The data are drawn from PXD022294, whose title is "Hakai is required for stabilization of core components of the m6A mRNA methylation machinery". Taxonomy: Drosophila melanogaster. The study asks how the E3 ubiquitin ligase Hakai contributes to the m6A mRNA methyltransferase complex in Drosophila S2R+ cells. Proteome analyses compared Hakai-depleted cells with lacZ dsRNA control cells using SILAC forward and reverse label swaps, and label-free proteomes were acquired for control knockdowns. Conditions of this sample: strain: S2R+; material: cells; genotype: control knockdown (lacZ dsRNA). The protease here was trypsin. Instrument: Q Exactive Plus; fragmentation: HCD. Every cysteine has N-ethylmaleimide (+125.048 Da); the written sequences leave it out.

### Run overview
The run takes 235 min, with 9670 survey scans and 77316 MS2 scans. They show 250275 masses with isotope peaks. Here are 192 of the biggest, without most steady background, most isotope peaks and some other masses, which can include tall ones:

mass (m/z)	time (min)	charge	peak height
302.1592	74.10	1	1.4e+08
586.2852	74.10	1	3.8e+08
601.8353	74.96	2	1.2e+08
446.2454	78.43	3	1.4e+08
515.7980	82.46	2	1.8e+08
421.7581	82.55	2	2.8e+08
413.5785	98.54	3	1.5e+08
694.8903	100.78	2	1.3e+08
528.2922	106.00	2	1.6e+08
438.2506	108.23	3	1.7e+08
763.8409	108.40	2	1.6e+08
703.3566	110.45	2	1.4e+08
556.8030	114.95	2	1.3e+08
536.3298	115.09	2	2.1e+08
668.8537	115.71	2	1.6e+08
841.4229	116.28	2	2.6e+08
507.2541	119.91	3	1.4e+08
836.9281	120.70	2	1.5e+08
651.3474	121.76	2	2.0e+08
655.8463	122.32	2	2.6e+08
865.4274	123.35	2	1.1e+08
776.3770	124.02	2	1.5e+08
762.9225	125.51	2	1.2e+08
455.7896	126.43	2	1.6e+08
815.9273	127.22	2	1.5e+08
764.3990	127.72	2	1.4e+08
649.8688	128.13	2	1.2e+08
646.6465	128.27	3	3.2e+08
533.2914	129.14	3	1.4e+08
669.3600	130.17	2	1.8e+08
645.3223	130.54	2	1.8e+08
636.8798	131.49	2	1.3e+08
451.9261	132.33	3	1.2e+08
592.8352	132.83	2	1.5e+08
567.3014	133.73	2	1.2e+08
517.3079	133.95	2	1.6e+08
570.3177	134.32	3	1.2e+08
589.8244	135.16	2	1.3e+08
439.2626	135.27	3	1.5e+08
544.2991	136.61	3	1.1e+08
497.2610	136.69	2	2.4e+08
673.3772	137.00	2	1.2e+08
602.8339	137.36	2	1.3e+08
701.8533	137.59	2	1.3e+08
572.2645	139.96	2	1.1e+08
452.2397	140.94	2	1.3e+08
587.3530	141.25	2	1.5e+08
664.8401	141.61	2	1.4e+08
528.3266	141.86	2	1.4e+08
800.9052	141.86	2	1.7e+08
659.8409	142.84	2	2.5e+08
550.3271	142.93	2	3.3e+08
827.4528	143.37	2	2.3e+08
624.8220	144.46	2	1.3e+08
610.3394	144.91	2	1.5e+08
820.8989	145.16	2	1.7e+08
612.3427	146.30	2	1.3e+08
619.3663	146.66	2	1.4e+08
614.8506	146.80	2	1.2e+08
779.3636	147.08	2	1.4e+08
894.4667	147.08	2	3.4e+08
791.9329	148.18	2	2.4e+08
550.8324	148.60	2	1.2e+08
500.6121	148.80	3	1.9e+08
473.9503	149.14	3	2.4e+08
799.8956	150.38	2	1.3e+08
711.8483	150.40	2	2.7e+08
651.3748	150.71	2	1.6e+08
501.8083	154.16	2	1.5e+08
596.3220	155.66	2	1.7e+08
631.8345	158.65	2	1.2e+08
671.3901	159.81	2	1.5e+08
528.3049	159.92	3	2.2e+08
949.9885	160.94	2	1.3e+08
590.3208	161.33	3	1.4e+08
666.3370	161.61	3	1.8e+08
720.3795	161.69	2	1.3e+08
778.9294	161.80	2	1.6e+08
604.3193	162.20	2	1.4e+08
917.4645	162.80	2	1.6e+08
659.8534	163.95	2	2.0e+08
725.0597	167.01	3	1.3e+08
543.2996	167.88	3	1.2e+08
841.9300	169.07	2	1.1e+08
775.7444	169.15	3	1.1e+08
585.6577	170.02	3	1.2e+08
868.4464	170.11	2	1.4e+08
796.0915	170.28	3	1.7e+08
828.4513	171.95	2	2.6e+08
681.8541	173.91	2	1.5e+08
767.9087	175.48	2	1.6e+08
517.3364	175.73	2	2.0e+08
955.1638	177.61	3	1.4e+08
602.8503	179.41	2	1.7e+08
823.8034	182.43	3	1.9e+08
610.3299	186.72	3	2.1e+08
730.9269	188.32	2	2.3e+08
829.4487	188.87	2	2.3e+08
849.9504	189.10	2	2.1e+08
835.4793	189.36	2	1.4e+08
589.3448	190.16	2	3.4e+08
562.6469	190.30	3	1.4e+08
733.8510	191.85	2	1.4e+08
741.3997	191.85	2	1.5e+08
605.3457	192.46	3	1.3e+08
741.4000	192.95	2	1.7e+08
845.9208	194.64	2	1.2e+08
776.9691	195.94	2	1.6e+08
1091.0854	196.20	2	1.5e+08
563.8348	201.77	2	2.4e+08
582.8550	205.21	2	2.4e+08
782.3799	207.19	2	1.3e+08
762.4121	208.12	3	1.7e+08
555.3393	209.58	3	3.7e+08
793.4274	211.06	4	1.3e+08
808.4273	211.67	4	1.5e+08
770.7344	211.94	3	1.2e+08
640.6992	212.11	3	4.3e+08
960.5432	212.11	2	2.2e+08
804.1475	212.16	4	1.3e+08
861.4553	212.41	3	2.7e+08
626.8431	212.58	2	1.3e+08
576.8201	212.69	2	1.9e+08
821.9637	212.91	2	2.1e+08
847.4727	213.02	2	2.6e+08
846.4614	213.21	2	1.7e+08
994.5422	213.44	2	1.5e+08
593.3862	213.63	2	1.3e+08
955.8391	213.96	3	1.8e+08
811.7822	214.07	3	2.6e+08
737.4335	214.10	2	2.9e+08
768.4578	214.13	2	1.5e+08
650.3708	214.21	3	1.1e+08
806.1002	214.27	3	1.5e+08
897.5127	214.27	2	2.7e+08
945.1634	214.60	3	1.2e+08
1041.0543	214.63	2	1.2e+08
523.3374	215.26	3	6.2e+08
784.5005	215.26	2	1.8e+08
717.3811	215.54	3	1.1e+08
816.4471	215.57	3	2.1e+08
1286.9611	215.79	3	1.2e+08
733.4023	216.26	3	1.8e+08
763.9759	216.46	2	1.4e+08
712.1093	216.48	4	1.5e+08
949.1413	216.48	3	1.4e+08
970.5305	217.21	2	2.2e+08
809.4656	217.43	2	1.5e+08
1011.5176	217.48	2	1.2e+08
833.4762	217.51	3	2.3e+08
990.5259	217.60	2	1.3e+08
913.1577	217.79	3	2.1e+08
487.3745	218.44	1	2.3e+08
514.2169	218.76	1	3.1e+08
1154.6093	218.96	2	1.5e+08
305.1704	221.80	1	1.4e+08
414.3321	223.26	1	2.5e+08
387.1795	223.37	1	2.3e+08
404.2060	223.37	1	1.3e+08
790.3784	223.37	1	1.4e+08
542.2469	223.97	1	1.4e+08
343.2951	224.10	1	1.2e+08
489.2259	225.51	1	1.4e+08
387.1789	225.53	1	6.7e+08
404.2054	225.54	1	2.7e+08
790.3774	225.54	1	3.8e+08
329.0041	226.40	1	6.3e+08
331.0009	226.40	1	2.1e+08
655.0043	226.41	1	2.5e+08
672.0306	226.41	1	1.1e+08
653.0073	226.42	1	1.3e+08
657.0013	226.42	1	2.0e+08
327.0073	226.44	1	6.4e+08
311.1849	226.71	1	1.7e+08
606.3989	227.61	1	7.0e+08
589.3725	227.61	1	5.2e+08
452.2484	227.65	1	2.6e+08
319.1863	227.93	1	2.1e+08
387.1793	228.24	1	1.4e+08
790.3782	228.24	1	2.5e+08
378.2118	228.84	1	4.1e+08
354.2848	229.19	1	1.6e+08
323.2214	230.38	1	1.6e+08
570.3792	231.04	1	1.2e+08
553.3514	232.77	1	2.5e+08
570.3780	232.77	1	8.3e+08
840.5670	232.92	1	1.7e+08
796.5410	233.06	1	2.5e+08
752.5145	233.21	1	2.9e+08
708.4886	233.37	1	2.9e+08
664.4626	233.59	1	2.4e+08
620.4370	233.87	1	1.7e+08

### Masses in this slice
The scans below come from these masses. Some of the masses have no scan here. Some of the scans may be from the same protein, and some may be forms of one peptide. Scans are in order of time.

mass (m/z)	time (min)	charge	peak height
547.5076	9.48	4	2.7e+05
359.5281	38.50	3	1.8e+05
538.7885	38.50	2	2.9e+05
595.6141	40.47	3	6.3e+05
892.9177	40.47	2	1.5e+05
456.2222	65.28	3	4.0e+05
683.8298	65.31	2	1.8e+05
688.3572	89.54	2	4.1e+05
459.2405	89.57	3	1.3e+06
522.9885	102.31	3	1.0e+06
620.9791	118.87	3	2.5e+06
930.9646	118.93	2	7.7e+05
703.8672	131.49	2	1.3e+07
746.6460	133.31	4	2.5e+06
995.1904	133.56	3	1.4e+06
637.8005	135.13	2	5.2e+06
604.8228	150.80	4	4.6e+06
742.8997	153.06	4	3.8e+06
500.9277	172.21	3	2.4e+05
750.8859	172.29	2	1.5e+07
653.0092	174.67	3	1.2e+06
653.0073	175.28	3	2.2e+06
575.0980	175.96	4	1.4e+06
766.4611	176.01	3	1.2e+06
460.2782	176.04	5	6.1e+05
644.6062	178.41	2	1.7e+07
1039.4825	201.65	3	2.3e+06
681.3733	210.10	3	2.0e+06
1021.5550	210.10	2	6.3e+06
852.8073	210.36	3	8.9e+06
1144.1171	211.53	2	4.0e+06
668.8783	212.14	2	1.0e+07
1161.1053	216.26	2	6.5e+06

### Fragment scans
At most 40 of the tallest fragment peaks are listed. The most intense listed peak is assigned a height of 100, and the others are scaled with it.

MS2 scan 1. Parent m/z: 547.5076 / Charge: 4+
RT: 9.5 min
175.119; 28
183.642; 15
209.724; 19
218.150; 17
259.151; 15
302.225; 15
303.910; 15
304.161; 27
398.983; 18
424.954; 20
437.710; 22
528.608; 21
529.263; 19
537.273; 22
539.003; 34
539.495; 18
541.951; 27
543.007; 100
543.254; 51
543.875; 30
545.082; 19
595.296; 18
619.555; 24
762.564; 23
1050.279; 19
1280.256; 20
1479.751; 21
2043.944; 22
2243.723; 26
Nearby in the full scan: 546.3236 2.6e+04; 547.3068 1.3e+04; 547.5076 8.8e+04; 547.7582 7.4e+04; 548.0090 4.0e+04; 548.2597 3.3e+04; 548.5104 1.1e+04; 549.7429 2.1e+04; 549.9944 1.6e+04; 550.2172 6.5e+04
Call: unknown

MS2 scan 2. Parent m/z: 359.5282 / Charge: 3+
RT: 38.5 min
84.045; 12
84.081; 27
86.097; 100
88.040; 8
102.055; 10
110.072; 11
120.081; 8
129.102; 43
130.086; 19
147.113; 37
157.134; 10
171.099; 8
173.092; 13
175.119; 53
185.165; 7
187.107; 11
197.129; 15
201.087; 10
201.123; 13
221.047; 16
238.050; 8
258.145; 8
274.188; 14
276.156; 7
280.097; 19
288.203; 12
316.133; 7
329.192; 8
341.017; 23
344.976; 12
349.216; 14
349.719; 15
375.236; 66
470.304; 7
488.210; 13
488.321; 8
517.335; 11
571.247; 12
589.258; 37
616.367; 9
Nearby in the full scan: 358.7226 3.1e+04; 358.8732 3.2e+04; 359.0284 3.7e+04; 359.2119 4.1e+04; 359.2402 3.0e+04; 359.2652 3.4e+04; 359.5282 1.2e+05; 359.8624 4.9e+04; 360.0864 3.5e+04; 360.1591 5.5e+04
Call: SREDTLTVR
Probability: 99%
Peak identities: 84.045 = imm(E-H2O); 86.097 = imm(L/I); 88.040 = imm(D); 102.055 = imm(E); 175.119 = y1; 201.123 = int. TV; 274.188 = y2; 375.236 = y3; 488.210 = b4; 488.321 = y4; 571.247 = b5-H2O; 589.258 = b5

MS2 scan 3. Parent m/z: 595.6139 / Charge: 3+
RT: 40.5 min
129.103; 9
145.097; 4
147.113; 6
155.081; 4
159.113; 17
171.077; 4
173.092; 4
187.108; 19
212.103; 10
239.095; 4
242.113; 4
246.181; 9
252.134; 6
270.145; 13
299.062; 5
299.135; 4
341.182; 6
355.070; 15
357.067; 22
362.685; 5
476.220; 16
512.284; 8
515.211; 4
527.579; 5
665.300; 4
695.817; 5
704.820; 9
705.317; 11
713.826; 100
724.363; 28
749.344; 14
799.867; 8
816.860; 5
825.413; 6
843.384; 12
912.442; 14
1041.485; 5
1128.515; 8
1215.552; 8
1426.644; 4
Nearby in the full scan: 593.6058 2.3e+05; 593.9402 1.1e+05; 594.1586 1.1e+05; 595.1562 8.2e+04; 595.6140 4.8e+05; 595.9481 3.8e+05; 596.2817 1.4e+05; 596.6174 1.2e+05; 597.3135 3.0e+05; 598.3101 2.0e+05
Call: VSTAPNSSESTPDHEVK
Probability: 99%
Peak identities: 129.103 = y1-H2O; 145.097 = int. TA-CO; 147.113 = y1; 155.081 = int. TA-H2O; 159.113 = a2; 173.092 = int. TA; 187.108 = b2; 212.103 = int. PN; 246.181 = y2; 270.145 = b3-H2O; 299.135 = int. PNS; 341.182 = b4-H2O; 362.685 = y6++; 512.284 = y4; 515.211 = int. PNSSE; 665.300 = y12++; 704.820 = y13-H2O++; 705.317 = y13-NH3++; 713.826 = y13++; 724.363 = y6; 749.344 = y14++; 799.867 = y15++; 825.413 = y7; 843.384 = y16++; 912.442 = y8; 1041.485 = y9; 1128.515 = y10; 1215.552 = y11; 1426.644 = y13

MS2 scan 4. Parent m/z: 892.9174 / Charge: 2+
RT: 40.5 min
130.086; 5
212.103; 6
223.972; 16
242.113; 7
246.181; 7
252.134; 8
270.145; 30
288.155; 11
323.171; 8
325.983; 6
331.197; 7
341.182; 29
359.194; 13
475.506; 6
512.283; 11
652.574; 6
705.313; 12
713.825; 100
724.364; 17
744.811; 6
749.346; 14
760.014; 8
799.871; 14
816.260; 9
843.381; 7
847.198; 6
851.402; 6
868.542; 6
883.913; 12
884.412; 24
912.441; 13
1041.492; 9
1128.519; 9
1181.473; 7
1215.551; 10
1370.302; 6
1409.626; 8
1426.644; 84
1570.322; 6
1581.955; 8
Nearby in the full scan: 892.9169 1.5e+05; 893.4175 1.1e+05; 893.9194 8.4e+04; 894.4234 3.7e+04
Same neutral mass as scan 3, in a different charge state and at about the same time. Recurring here: that scan's y9, y10, y11, y13, y13++, y14++, y15++ and y16++.
Call: VSTAPNSSESTPDHEVK
Probability: 99%
Peak identities: 130.086 = y1-NH3; 212.103 = int. PN; 246.181 = y2; 270.145 = b3-H2O; 288.155 = b3; 331.197 = a4; 341.182 = b4-H2O; 359.194 = b4; 512.283 = y4; 705.313 = y13-NH3++; 713.825 = y13++; 724.364 = y6; 749.346 = y14++; 799.871 = y15++; 843.381 = y16++; 883.913 = precursor-H2O++; 884.412 = precursor-NH3++; 912.441 = y8; 1041.492 = y9; 1128.519 = y10; 1215.551 = y11; 1409.626 = y13-NH3; 1426.644 = y13

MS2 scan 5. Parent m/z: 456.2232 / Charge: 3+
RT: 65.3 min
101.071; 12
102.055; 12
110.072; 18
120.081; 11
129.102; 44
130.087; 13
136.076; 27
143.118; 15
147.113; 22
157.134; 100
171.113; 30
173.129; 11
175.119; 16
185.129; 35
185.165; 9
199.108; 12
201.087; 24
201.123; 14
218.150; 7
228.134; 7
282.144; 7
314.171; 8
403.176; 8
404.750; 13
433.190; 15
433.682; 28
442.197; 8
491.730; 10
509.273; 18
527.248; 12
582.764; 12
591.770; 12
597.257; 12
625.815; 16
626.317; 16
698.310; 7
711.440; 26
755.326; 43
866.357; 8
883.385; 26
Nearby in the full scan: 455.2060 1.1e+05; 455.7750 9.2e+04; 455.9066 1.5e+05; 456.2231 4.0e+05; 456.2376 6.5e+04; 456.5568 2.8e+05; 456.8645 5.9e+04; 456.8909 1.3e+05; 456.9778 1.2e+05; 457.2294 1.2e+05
Call: ALEAVQGTGHCR
Probability: 99%
Peak identities: 101.071 = imm(Q); 102.055 = imm(E); 110.072 = imm(H); 143.118 = int. AV-CO; 157.134 = a2; 171.113 = int. AV; 175.119 = y1; 185.129 = b2; 201.087 = int. EA; 228.134 = int. VQ; 314.171 = b3; 403.176 = y2; 433.190 = y7-H2O++; 433.682 = y7-NH3++; 442.197 = y7++; 491.730 = y8++; 527.248 = y9++; 582.764 = y10-H2O++; 591.770 = y10++; 597.257 = y4; 698.310 = y5; 755.326 = y6; 866.357 = y7-NH3; 883.385 = y7

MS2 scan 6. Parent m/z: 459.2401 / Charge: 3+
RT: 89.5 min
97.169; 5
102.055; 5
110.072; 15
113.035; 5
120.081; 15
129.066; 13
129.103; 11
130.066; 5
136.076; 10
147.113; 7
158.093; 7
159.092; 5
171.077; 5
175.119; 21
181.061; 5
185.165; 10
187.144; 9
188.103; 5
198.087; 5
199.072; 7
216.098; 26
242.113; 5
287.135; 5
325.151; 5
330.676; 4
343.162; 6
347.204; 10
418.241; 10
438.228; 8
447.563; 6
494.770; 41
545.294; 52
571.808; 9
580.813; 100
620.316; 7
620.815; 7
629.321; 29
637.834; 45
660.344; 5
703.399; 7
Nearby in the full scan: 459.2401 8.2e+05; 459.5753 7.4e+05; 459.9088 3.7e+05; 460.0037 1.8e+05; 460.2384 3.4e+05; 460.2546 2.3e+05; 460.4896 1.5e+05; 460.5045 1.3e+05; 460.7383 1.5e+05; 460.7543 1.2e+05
Call: TNATLRDWATAR
Probability: 99%
Peak identities: 158.093 = y1-NH3; 159.092 = imm(W); 175.119 = y1; 188.103 = a2; 198.087 = b2-H2O; 199.072 = b2-NH3; 216.098 = b2; 287.135 = b3; 347.204 = y3; 418.241 = y4; 438.228 = y7++; 494.770 = y8++; 545.294 = y9++; 571.808 = y10-H2O++; 580.813 = y10++; 629.321 = y11-NH3++; 637.834 = y11++

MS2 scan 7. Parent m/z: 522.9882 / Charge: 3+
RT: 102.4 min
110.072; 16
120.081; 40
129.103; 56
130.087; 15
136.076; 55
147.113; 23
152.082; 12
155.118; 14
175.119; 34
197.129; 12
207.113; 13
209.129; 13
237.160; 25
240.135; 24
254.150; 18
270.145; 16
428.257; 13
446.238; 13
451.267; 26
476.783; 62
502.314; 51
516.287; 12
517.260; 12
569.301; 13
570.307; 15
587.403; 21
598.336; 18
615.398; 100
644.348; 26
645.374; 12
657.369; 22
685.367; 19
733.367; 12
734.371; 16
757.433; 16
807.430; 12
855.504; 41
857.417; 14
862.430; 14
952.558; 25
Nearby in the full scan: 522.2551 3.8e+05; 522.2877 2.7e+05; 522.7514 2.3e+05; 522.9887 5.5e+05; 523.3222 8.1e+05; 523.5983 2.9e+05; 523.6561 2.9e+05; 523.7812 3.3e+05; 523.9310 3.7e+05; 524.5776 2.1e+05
Call: RVFVLPPLKQQNK
Probability: 90%
Peak identities: 120.081 = b2-NH3++; 129.103 = y1-H2O; 130.087 = y1-NH3; 147.113 = y1; 428.257 = y7++; 476.783 = y8++; 502.314 = b4; 587.403 = a5; 615.398 = b5; 645.374 = y5; 855.504 = y7; 952.558 = y8

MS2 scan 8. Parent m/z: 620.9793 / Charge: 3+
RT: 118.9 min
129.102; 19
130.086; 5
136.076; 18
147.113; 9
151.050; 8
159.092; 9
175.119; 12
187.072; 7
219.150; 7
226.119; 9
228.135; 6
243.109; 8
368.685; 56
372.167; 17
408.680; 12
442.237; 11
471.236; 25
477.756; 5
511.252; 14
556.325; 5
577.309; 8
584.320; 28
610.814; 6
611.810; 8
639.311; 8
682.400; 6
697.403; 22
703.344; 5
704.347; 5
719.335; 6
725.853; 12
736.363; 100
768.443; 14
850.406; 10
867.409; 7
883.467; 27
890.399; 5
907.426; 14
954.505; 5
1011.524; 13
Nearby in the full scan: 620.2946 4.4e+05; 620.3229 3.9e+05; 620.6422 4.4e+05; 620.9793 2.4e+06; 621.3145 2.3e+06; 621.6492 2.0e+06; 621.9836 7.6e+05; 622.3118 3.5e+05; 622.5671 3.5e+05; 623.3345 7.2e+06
Call: SFHVILADAGNPQNSYK
Probability: 99%
Peak identities: 129.102 = y1-H2O; 130.086 = y1-NH3; 136.076 = imm(Y); 147.113 = y1; 187.072 = int. AD; 226.119 = int. PQ; 243.109 = int. QN; 368.685 = y6++; 372.167 = b3; 442.237 = b8++; 471.236 = b4; 477.756 = b9++; 511.252 = y4; 556.325 = a5; 584.320 = b5; 611.810 = b12++; 639.311 = y5; 697.403 = b6; 719.335 = y6-NH3; 736.363 = y6; 768.443 = b7; 850.406 = y7; 883.467 = b8; 890.399 = y8-NH3; 907.426 = y8; 954.505 = b9; 1011.524 = b10

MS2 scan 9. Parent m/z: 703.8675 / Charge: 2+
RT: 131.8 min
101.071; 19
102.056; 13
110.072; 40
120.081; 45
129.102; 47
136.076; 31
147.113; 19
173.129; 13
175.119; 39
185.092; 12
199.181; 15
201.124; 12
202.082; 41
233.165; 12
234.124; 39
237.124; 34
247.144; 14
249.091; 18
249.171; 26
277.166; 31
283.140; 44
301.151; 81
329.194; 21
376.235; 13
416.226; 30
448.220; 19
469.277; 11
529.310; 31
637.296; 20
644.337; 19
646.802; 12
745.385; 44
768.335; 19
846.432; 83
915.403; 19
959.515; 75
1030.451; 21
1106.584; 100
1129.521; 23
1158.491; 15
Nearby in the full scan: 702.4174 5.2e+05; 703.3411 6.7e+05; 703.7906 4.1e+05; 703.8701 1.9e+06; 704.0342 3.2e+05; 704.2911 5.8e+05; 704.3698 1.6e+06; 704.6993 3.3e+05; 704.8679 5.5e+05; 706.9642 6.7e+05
Call: NSVFLTTDISPGR
Probability: 99%
Peak identities: 120.081 = imm(F); 173.129 = int. IS-CO; 175.119 = y1; 185.092 = int. SP; 201.124 = int. IS; 202.082 = b2; 247.144 = int. VF; 283.140 = b3-H2O; 301.151 = b3; 329.194 = y3; 416.226 = y4; 448.220 = b4; 529.310 = y5; 644.337 = y6; 745.385 = y7; 846.432 = y8; 959.515 = y9; 1106.584 = y10

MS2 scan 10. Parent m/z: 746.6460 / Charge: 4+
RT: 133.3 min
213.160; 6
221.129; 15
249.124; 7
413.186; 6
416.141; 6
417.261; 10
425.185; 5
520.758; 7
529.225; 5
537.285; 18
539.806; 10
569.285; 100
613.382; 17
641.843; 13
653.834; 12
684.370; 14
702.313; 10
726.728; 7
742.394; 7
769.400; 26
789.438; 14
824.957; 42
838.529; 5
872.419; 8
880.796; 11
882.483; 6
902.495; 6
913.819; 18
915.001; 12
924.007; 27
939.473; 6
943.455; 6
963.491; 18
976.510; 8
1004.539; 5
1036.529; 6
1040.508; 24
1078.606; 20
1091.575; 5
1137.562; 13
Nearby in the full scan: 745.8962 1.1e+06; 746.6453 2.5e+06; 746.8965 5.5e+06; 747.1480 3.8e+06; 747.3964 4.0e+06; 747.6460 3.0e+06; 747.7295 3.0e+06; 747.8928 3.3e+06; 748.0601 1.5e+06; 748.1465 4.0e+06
Call: FIRPVPKPSSEEPLAPTPPAGISAYM(ox)SK
Probability: 90%
Peak identities: 417.261 = b3; 520.758 = y10++; 537.285 = y11-CH4SO++; 569.285 = y11++; 613.382 = b5; 684.370 = b12++; 702.313 = y6; 742.394 = precursor-NH3++++; 789.438 = b14++; 824.957 = b15++; 838.529 = b7; 872.419 = y8; 915.001 = b17-H2O++; 924.007 = b17++; 943.455 = y9; 976.510 = y10-CH4SO; 1040.508 = y10; 1137.562 = y11

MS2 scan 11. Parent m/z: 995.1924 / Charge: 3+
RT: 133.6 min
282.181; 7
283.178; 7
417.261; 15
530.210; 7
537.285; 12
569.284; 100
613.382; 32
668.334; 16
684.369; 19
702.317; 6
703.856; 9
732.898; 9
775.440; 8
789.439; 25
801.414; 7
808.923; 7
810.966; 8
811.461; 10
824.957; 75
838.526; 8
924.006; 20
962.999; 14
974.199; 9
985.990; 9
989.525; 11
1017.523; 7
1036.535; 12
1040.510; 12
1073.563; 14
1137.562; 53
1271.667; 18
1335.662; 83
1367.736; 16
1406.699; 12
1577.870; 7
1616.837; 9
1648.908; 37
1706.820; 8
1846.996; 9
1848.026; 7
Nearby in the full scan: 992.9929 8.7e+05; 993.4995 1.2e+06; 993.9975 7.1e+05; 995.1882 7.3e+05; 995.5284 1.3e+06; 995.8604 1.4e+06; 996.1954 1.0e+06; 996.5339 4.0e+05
Same neutral mass as scan 10, in a different charge state and at about the same time. The peaks in common include that scan's b12++, b14++, b15++, b17++, y6, y10, y11 and y11++.
Call: FIRPVPKPSSEEPLAPTPPAGISAYM(ox)SK
Probability: 90%
Peak identities: 282.181 = int. PLA; 417.261 = b3; 530.210 = int. PSSEE; 537.285 = y11-CH4SO++; 569.284 = y11++; 613.382 = b5; 668.334 = y13++; 684.369 = b12++; 702.317 = y6; 703.856 = y14++; 732.898 = b13++; 789.439 = b14++; 808.923 = y16++; 824.957 = b15++; 838.526 = b7; 924.006 = b17++; 989.525 = precursor-NH3+++; 1040.510 = y10; 1073.563 = y11-CH4SO; 1137.562 = y11; 1271.667 = y13-CH4SO; 1335.662 = y13; 1367.736 = b12; 1406.699 = y14; 1577.870 = b14; 1616.837 = y16; 1648.908 = b15; 1846.996 = b17

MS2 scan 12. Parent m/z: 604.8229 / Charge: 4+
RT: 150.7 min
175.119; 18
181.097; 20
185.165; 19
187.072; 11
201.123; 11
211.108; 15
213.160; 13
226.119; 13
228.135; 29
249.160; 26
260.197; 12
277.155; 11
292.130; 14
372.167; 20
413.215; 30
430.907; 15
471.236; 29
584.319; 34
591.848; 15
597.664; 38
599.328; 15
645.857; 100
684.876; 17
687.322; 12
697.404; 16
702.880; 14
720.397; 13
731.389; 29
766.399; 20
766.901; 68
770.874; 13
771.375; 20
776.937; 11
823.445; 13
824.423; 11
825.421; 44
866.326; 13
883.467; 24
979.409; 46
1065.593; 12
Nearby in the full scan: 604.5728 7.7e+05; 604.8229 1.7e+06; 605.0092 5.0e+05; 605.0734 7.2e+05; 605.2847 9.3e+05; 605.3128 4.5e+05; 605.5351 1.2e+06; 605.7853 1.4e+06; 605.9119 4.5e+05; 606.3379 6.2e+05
Call: SFHVILADAGNPQNSYKLEALK with an M+1 precursor
Probability: 99%
Peak identities: 185.165 = int. VI-CO; 187.072 = int. AD; 213.160 = int. VI; 226.119 = int. PQ; 260.197 = y2; 372.167 = b3; 430.907 = y11+++; 471.236 = b4; 584.319 = b5; 645.857 = y11++; 697.404 = b6; 702.880 = y12++; 731.389 = y13++; 766.901 = y14++; 824.423 = y15++; 883.467 = b8; 1065.593 = y9

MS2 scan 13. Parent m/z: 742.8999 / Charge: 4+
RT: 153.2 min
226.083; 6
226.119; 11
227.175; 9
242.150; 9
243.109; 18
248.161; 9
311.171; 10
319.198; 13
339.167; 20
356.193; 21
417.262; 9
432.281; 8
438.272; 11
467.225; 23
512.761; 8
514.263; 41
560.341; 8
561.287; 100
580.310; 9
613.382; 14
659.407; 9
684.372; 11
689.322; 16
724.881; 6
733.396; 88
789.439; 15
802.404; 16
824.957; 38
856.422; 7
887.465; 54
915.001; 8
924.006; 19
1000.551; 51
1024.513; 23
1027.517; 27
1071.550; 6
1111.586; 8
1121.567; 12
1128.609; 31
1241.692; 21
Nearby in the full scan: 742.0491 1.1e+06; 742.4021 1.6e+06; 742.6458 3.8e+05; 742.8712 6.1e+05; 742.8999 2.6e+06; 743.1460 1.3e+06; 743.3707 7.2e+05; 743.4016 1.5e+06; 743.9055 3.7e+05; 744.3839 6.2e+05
Call: FIRPVPKPSSEEPLAPTPPAGISAYMSK with an M+1 precursor
Probability: 90%
Peak identities: 226.119 = int. PAG; 242.150 = int. AGI; 417.262 = b3; 512.761 = y10++; 561.287 = y11++; 613.382 = b5; 684.372 = b12++; 789.439 = b14++; 824.957 = b15++; 856.422 = y8; 915.001 = b17-H2O++; 924.006 = b17++; 1024.513 = y10; 1121.567 = y11

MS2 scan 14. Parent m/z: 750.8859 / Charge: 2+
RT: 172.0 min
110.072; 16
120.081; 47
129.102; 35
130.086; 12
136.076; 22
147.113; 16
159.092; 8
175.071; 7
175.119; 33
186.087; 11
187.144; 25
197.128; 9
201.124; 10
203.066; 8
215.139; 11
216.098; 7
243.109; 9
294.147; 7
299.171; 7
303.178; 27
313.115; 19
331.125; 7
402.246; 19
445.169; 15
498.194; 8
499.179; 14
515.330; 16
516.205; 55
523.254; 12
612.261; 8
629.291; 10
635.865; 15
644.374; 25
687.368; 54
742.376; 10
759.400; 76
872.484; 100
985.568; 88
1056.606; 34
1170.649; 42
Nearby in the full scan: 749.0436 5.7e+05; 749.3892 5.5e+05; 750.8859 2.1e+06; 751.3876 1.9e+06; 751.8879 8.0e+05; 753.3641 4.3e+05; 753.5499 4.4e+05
Call: DSQNALLDELVQR
Probability: 99%
Peak identities: 175.071 = a2; 175.119 = y1; 186.087 = int. NA; 203.066 = b2; 216.098 = int. SQ; 243.109 = int. QN; 299.171 = int. NAL; 303.178 = y2; 313.115 = b3-H2O; 331.125 = b3; 402.246 = y3; 445.169 = b4; 498.194 = b5-H2O; 499.179 = b5-NH3; 515.330 = y4; 516.205 = b5; 612.261 = b6-NH3; 629.291 = b6; 644.374 = y5; 742.376 = b7; 759.400 = y6; 872.484 = y7; 985.568 = y8; 1056.606 = y9; 1170.649 = y10

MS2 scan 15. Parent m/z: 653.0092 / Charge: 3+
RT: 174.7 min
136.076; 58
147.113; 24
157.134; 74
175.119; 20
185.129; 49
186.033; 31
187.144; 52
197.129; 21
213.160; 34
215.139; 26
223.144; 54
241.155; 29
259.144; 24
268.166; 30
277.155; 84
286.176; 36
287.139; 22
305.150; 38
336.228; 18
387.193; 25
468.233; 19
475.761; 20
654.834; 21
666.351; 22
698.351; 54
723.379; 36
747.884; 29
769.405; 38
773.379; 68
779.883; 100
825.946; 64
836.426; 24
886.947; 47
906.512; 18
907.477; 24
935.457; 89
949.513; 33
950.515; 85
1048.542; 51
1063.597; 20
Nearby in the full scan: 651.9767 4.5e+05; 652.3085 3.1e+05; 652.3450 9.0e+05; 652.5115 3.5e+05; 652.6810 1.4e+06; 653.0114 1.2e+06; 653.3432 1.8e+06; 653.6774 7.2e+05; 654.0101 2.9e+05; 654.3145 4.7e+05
Call: ALTLYSLM(ox)LPDYRQEK
Probability: 99%
Peak identities: 136.076 = imm(Y); 147.113 = y1; 157.134 = a2; 185.129 = b2; 187.144 = int. LT-CO; 197.129 = int. LT-H2O; 215.139 = int. LT; 268.166 = b3-H2O; 277.155 = int. LY; 286.176 = b3; 468.233 = y7++; 654.834 = y10++; 666.351 = y11-CH4SO++; 698.351 = y11++; 723.379 = y5; 747.884 = y12-CH4SO++; 779.883 = y12++; 836.426 = y13++; 886.947 = y14++; 935.457 = y7; 1048.542 = y8

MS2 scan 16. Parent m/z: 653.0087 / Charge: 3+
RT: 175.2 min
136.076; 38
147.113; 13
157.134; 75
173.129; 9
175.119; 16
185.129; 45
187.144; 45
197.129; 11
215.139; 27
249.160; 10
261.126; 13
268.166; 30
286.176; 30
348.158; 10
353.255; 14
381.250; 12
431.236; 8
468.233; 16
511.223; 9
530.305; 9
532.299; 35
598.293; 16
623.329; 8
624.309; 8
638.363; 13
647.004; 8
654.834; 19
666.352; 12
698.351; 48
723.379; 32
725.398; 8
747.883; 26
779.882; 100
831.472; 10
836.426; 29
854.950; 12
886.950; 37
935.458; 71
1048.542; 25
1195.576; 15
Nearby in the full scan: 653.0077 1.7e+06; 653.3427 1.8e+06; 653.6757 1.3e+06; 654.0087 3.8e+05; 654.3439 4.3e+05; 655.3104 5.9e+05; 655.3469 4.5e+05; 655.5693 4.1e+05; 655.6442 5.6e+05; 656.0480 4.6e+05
The same precursor as scan 15. The peaks in common include scan 15's y7, y7++, y8, y10++, y11++, y12++, y13++ and y14++.
Call: ALTLYSLM(ox)LPDYRQEK
Probability: 99%
Peak identities: 136.076 = imm(Y); 147.113 = y1; 157.134 = a2; 185.129 = b2; 187.144 = int. LT-CO; 197.129 = int. LT-H2O; 215.139 = int. LT; 261.126 = int. LM(ox); 268.166 = b3-H2O; 286.176 = b3; 348.158 = int. SLM(ox); 381.250 = b4-H2O; 468.233 = y7++; 511.223 = int. YSLM(ox); 598.293 = y9++; 647.004 = precursor-H2O+++; 654.834 = y10++; 666.352 = y11-CH4SO++; 698.351 = y11++; 723.379 = y5; 747.883 = y12-CH4SO++; 779.882 = y12++; 836.426 = y13++; 854.950 = y14-CH4SO++; 886.950 = y14++; 935.458 = y7; 1048.542 = y8; 1195.576 = y9

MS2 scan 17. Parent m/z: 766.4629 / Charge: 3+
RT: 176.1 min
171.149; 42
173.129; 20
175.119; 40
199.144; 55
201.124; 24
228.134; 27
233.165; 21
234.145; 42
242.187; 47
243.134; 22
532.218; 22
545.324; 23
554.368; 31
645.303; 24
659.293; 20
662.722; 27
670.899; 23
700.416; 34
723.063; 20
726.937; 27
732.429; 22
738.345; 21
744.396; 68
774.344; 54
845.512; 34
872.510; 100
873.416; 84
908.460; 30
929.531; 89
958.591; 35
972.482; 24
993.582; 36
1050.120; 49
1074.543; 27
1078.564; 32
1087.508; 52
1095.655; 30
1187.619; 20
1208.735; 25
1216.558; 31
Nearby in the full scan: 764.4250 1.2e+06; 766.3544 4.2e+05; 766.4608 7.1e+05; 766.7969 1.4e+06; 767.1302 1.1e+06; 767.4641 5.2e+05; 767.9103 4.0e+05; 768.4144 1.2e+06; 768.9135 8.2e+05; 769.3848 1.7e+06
Call: VVLKNPTTHVLHLIANLSISK
Probability: 99%
Peak identities: 171.149 = a2; 173.129 = int. LS-CO; 199.144 = b2; 201.124 = int. LS; 228.134 = int. NL; 234.145 = y2; 242.187 = int. LK; 545.324 = b10++; 554.368 = b5; 662.722 = y18+++; 700.416 = y19+++; 726.937 = b13++; 732.429 = y7; 845.512 = y8; 872.510 = y16++; 929.531 = y17++; 958.591 = y9; 993.582 = y18++; 1050.120 = y19++; 1095.655 = y10; 1208.735 = y11

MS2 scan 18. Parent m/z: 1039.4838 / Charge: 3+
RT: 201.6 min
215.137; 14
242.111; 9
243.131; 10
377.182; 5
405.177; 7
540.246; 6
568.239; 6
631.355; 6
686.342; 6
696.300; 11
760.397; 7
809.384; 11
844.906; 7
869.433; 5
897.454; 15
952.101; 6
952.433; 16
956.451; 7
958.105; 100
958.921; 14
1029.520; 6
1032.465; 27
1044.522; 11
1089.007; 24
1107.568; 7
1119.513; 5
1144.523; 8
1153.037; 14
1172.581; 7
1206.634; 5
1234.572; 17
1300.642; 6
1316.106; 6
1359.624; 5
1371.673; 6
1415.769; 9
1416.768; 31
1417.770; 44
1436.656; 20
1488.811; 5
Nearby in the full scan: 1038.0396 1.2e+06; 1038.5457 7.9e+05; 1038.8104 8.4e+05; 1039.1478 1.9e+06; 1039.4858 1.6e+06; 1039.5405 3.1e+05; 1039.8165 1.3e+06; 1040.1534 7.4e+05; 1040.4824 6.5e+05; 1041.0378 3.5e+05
Call: LEPGSYYQLFCSTEAQQFHENTQLR with an M+2 precursor
Probability: 99%
Peak identities: 215.137 = a2; 243.131 = b2; 405.177 = int. PGSY; 568.239 = int. PGSYY; 631.355 = y5; 686.342 = y11++; 696.300 = int. PGSYYQ; 760.397 = y6; 844.906 = y14++; 897.454 = y7; 958.105 = y23+++; 958.921 = y15++; 1032.465 = y16++; 1044.522 = y8; 1089.007 = y17++; 1144.523 = y18-NH3++; 1153.037 = y18++; 1172.581 = y9; 1234.572 = y19++; 1300.642 = y10; 1316.106 = y20++; 1359.624 = y21++; 1371.673 = y11; 1436.656 = y23++

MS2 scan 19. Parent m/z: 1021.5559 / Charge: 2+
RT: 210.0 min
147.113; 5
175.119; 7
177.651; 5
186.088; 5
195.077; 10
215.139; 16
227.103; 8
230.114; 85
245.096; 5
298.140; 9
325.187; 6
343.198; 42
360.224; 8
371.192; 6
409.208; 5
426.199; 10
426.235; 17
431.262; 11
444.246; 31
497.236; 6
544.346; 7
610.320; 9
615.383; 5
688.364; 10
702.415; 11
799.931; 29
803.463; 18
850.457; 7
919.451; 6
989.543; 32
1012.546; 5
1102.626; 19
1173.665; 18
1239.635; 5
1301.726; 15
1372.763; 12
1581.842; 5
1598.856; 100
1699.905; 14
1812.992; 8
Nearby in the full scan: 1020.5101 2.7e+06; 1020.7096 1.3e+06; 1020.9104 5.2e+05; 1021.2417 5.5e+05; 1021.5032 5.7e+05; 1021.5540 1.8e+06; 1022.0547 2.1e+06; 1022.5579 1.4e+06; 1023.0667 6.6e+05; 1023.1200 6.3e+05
Call: TQLTPEAQALWTSALANVK
Probability: 90%
Peak identities: 147.113 = y1; 186.088 = int. AN; 215.139 = int. LT; 227.103 = int. PE; 230.114 = b2; 298.140 = int. PEA; 325.187 = b3-H2O; 343.198 = b3; 360.224 = y3; 426.199 = int. PEAQ; 426.235 = b4-H2O; 431.262 = y4; 444.246 = b4; 497.236 = int. PEAQA; 544.346 = y5; 610.320 = int. PEAQAL; 615.383 = y6; 702.415 = y7; 799.931 = y15++; 803.463 = y8; 850.457 = y16++; 989.543 = y9; 1012.546 = precursor-H2O++; 1102.626 = y10; 1173.665 = y11; 1239.635 = b11; 1301.726 = y12; 1372.763 = y13; 1581.842 = y15-NH3; 1598.856 = y15; 1699.905 = y16; 1812.992 = y17

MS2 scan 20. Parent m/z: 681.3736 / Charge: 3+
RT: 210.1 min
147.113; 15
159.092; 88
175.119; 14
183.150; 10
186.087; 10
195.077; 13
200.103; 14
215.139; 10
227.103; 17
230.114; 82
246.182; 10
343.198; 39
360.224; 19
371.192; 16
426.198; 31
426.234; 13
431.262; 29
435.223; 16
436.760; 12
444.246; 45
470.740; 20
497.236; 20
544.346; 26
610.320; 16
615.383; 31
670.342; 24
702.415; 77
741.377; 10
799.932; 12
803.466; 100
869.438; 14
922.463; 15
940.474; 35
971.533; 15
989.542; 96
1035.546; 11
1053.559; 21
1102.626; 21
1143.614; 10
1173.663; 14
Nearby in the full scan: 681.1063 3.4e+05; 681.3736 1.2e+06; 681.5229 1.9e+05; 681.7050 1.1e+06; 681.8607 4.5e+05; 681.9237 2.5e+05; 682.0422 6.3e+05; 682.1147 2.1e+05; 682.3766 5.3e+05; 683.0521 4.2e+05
The same neutral mass as scan 19, at another charge and at about the same time. The peaks in common include that scan's y5, y6, y7, y8, y9, y10, y11 and y15++.
Call: TQLTPEAQALWTSALANVK
Probability: 90%
Peak identities: 147.113 = y1; 159.092 = imm(W); 186.087 = int. AN; 200.103 = int. AQ; 215.139 = int. LT; 227.103 = int. PE; 230.114 = b2; 246.182 = y2; 343.198 = b3; 360.224 = y3; 426.198 = int. PEAQ; 426.234 = b4-H2O; 431.262 = y4; 444.246 = b4; 497.236 = int. PEAQA; 544.346 = y5; 610.320 = int. PEAQAL; 615.383 = y6; 670.342 = b6; 702.415 = y7; 741.377 = b7; 799.932 = y15++; 803.466 = y8; 869.438 = b8; 922.463 = b9-H2O; 940.474 = b9; 971.533 = y9-H2O; 989.542 = y9; 1035.546 = b10-H2O; 1053.559 = b10; 1102.626 = y10; 1173.663 = y11

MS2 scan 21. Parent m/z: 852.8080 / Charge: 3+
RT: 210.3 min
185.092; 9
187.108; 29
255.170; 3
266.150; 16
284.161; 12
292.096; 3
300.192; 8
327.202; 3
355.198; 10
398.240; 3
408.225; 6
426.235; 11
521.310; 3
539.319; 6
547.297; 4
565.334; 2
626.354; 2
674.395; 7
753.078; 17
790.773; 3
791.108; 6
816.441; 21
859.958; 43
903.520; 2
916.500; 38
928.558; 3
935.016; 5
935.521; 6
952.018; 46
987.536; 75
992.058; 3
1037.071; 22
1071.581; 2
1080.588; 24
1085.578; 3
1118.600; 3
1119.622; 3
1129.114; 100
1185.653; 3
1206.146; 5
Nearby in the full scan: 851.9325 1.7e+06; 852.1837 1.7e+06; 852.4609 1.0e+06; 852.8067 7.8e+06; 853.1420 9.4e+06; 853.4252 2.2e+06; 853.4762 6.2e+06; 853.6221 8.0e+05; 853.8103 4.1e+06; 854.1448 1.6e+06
Call: SVIPSVAAISPVQIEYLDETRLR
Probability: 90%
Peak identities: 185.092 = int. PS; 187.108 = b2; 266.150 = int. PSV-H2O; 284.161 = int. PSV; 300.192 = b3; 355.198 = int. PSVA; 426.235 = int. PSVAA; 539.319 = int. PSVAAI; 565.334 = b6-H2O; 674.395 = y5; 753.078 = y20+++; 790.773 = y21+++; 791.108 = y21+++ isotope; 816.441 = y13++; 859.958 = y14++; 916.500 = y15++; 952.018 = y16++; 987.536 = y17++; 1037.071 = y18++; 1071.581 = y19-H2O++; 1080.588 = y19++; 1129.114 = y20++; 1185.653 = y21++

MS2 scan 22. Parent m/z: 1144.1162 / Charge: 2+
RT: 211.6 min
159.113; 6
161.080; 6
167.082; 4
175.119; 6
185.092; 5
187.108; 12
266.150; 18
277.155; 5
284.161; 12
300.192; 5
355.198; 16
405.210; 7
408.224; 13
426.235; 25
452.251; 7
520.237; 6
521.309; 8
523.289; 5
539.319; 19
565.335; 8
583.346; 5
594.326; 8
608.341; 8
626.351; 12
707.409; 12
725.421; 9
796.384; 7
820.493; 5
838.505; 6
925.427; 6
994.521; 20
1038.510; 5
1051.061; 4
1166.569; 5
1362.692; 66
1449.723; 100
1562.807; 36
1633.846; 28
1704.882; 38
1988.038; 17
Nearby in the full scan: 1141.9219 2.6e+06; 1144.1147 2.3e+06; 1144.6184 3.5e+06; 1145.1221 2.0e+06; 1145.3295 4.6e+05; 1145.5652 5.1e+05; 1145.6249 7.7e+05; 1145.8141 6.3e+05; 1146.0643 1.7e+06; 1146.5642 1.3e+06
Compared with scan 21, this peptide measures about 269.18 Da lighter. Recurring here: scan 21's b2 and b3. Shifted by that mass, divided by the ion's charge: scan 21's y5 to 405.210 (y3 here), y20++ to 994.521 (y18++ here), y21++ to 1051.061 (y19++ here).
Call: SVIPSVAAISPVQIEYLDETR
Probability: 99%
Peak identities: 159.113 = a2; 167.082 = int. PS-H2O; 175.119 = y1; 185.092 = int. PS; 187.108 = b2; 266.150 = int. PSV-H2O; 277.155 = int. YL; 284.161 = int. PSV; 300.192 = b3; 355.198 = int. PSVA; 405.210 = y3; 426.235 = int. PSVAA; 520.237 = y4; 539.319 = int. PSVAAI; 565.335 = b6-H2O; 583.346 = b6; 707.409 = b8-H2O; 725.421 = b8; 796.384 = y6; 820.493 = b9-H2O; 838.505 = b9; 925.427 = y7; 994.521 = y18++; 1038.510 = y8; 1051.061 = y19++; 1166.569 = y9; 1362.692 = y11; 1449.723 = y12; 1562.807 = y13; 1633.846 = y14; 1704.882 = y15; 1988.038 = y18

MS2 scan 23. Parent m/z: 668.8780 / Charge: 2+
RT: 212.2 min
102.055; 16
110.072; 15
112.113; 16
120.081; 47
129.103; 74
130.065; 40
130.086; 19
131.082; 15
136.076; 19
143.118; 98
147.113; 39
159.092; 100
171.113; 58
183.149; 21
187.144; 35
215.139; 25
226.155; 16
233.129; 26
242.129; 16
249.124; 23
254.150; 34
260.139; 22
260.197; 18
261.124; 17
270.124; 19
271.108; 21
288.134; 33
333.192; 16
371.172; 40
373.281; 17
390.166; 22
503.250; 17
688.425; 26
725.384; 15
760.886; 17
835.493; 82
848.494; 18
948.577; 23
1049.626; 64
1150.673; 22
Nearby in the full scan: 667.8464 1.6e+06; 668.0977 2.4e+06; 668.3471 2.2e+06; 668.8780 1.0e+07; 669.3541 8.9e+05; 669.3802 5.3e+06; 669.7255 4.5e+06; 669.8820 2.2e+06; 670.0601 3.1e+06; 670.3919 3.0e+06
Call: WTTIFTDVLLK
Probability: 99%
Peak identities: 120.081 = imm(F); 129.103 = y1-H2O; 130.086 = y1-NH3; 147.113 = y1; 159.092 = imm(W); 187.144 = int. TI-CO; 215.139 = int. TI; 249.124 = int. FT; 260.139 = a2; 260.197 = y2; 270.124 = b2-H2O; 288.134 = b2; 371.172 = b3-H2O; 373.281 = y3; 688.425 = y6; 835.493 = y7; 948.577 = y8; 1049.626 = y9; 1150.673 = y10

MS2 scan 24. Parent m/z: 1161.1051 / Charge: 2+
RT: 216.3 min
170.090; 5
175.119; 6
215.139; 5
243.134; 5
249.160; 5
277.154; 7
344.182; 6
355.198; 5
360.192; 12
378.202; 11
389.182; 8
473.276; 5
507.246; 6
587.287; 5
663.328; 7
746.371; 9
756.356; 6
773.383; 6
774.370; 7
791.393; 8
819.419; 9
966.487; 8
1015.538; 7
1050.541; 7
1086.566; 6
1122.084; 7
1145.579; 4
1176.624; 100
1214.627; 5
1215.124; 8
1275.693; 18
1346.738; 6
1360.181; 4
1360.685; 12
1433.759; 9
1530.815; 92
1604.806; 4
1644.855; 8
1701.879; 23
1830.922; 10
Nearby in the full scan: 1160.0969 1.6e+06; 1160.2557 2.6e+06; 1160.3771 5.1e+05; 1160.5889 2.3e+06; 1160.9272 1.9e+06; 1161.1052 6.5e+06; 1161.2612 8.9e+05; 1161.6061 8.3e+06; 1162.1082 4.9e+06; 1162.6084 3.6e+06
Call: IYTLEGNPSAVPIFGVFCIR
Probability: 99%
Peak identities: 175.119 = y1; 215.139 = int. TL; 243.134 = int. LE; 249.160 = a2; 277.154 = b2; 344.182 = int. TLE; 355.198 = int. PSAV; 360.192 = b3-H2O; 378.202 = b3; 473.276 = b4-H2O; 507.246 = int. YTLE; 663.328 = y4; 773.383 = b7-H2O; 774.370 = b7-NH3; 791.393 = b7; 819.419 = y6; 966.487 = y7; 1145.579 = b11; 1176.624 = y9; 1275.693 = y10; 1346.738 = y11; 1433.759 = y12; 1530.815 = y13; 1644.855 = y14; 1701.879 = y15; 1830.922 = y16

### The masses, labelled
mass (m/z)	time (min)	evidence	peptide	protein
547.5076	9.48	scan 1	unlabelled	-
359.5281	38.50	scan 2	SREDTLTVR	gry
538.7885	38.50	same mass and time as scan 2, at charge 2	SREDTLTVR	gry
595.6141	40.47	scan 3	VSTAPNSSESTPDHEVK	gry
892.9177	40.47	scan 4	VSTAPNSSESTPDHEVK	gry
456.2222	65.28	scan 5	ALEAVQGTGHCR	gry
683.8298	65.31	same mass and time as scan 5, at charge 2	ALEAVQGTGHCR	gry
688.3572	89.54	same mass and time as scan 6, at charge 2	TNATLRDWATAR	gry
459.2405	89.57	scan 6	TNATLRDWATAR	gry
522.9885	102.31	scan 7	RVFVLPPLKQQNK	gry
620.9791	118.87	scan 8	SFHVILADAGNPQNSYK	gry
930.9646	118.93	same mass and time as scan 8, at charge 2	SFHVILADAGNPQNSYK	gry
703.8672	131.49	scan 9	NSVFLTTDISPGR	gry
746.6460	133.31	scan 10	FIRPVPKPSSEEPLAPTPPAGISAYM(ox)SK	gry
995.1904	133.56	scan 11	FIRPVPKPSSEEPLAPTPPAGISAYM(ox)SK	gry
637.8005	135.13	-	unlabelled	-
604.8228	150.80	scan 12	SFHVILADAGNPQNSYKLEALK with an M+1 precursor	gry
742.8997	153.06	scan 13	FIRPVPKPSSEEPLAPTPPAGISAYMSK with an M+1 precursor	gry
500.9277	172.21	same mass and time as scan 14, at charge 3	DSQNALLDELVQR	gry
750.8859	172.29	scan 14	DSQNALLDELVQR	gry
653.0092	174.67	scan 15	ALTLYSLM(ox)LPDYRQEK	gry
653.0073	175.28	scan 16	ALTLYSLM(ox)LPDYRQEK	gry
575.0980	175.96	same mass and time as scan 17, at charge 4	VVLKNPTTHVLHLIANLSISK	gry
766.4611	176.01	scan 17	VVLKNPTTHVLHLIANLSISK	gry
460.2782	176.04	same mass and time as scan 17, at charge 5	VVLKNPTTHVLHLIANLSISK	gry
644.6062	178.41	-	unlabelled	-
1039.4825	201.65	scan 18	LEPGSYYQLFCSTEAQQFHENTQLR with an M+2 precursor	gry
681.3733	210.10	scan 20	TQLTPEAQALWTSALANVK	gry
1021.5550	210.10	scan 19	TQLTPEAQALWTSALANVK	gry
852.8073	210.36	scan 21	SVIPSVAAISPVQIEYLDETRLR	gry
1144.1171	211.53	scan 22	SVIPSVAAISPVQIEYLDETR	gry
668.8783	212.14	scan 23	WTTIFTDVLLK	gry
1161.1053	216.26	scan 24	IYTLEGNPSAVPIFGVFCIR	gry

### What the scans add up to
- Scans 2, 3, 4, 5, 6, 7, 8, 9, 10, 11, 12, 13, 14, 15, 16, 17, 18, 19, 20, 21, 22, 23 and 24: 18 peptides of Trafficking protein particle complex subunit 11 (gry, Q8IRE3). These scans cover residues 468-494, 547-565, 614-635, 672-696, 811-823, 882-921, 923-931, 1016-1027, 1044-1071, 1134-1145, 1151-1170, 1216-1236, 1291-1303 and 1308-1320 of its 1320 residues.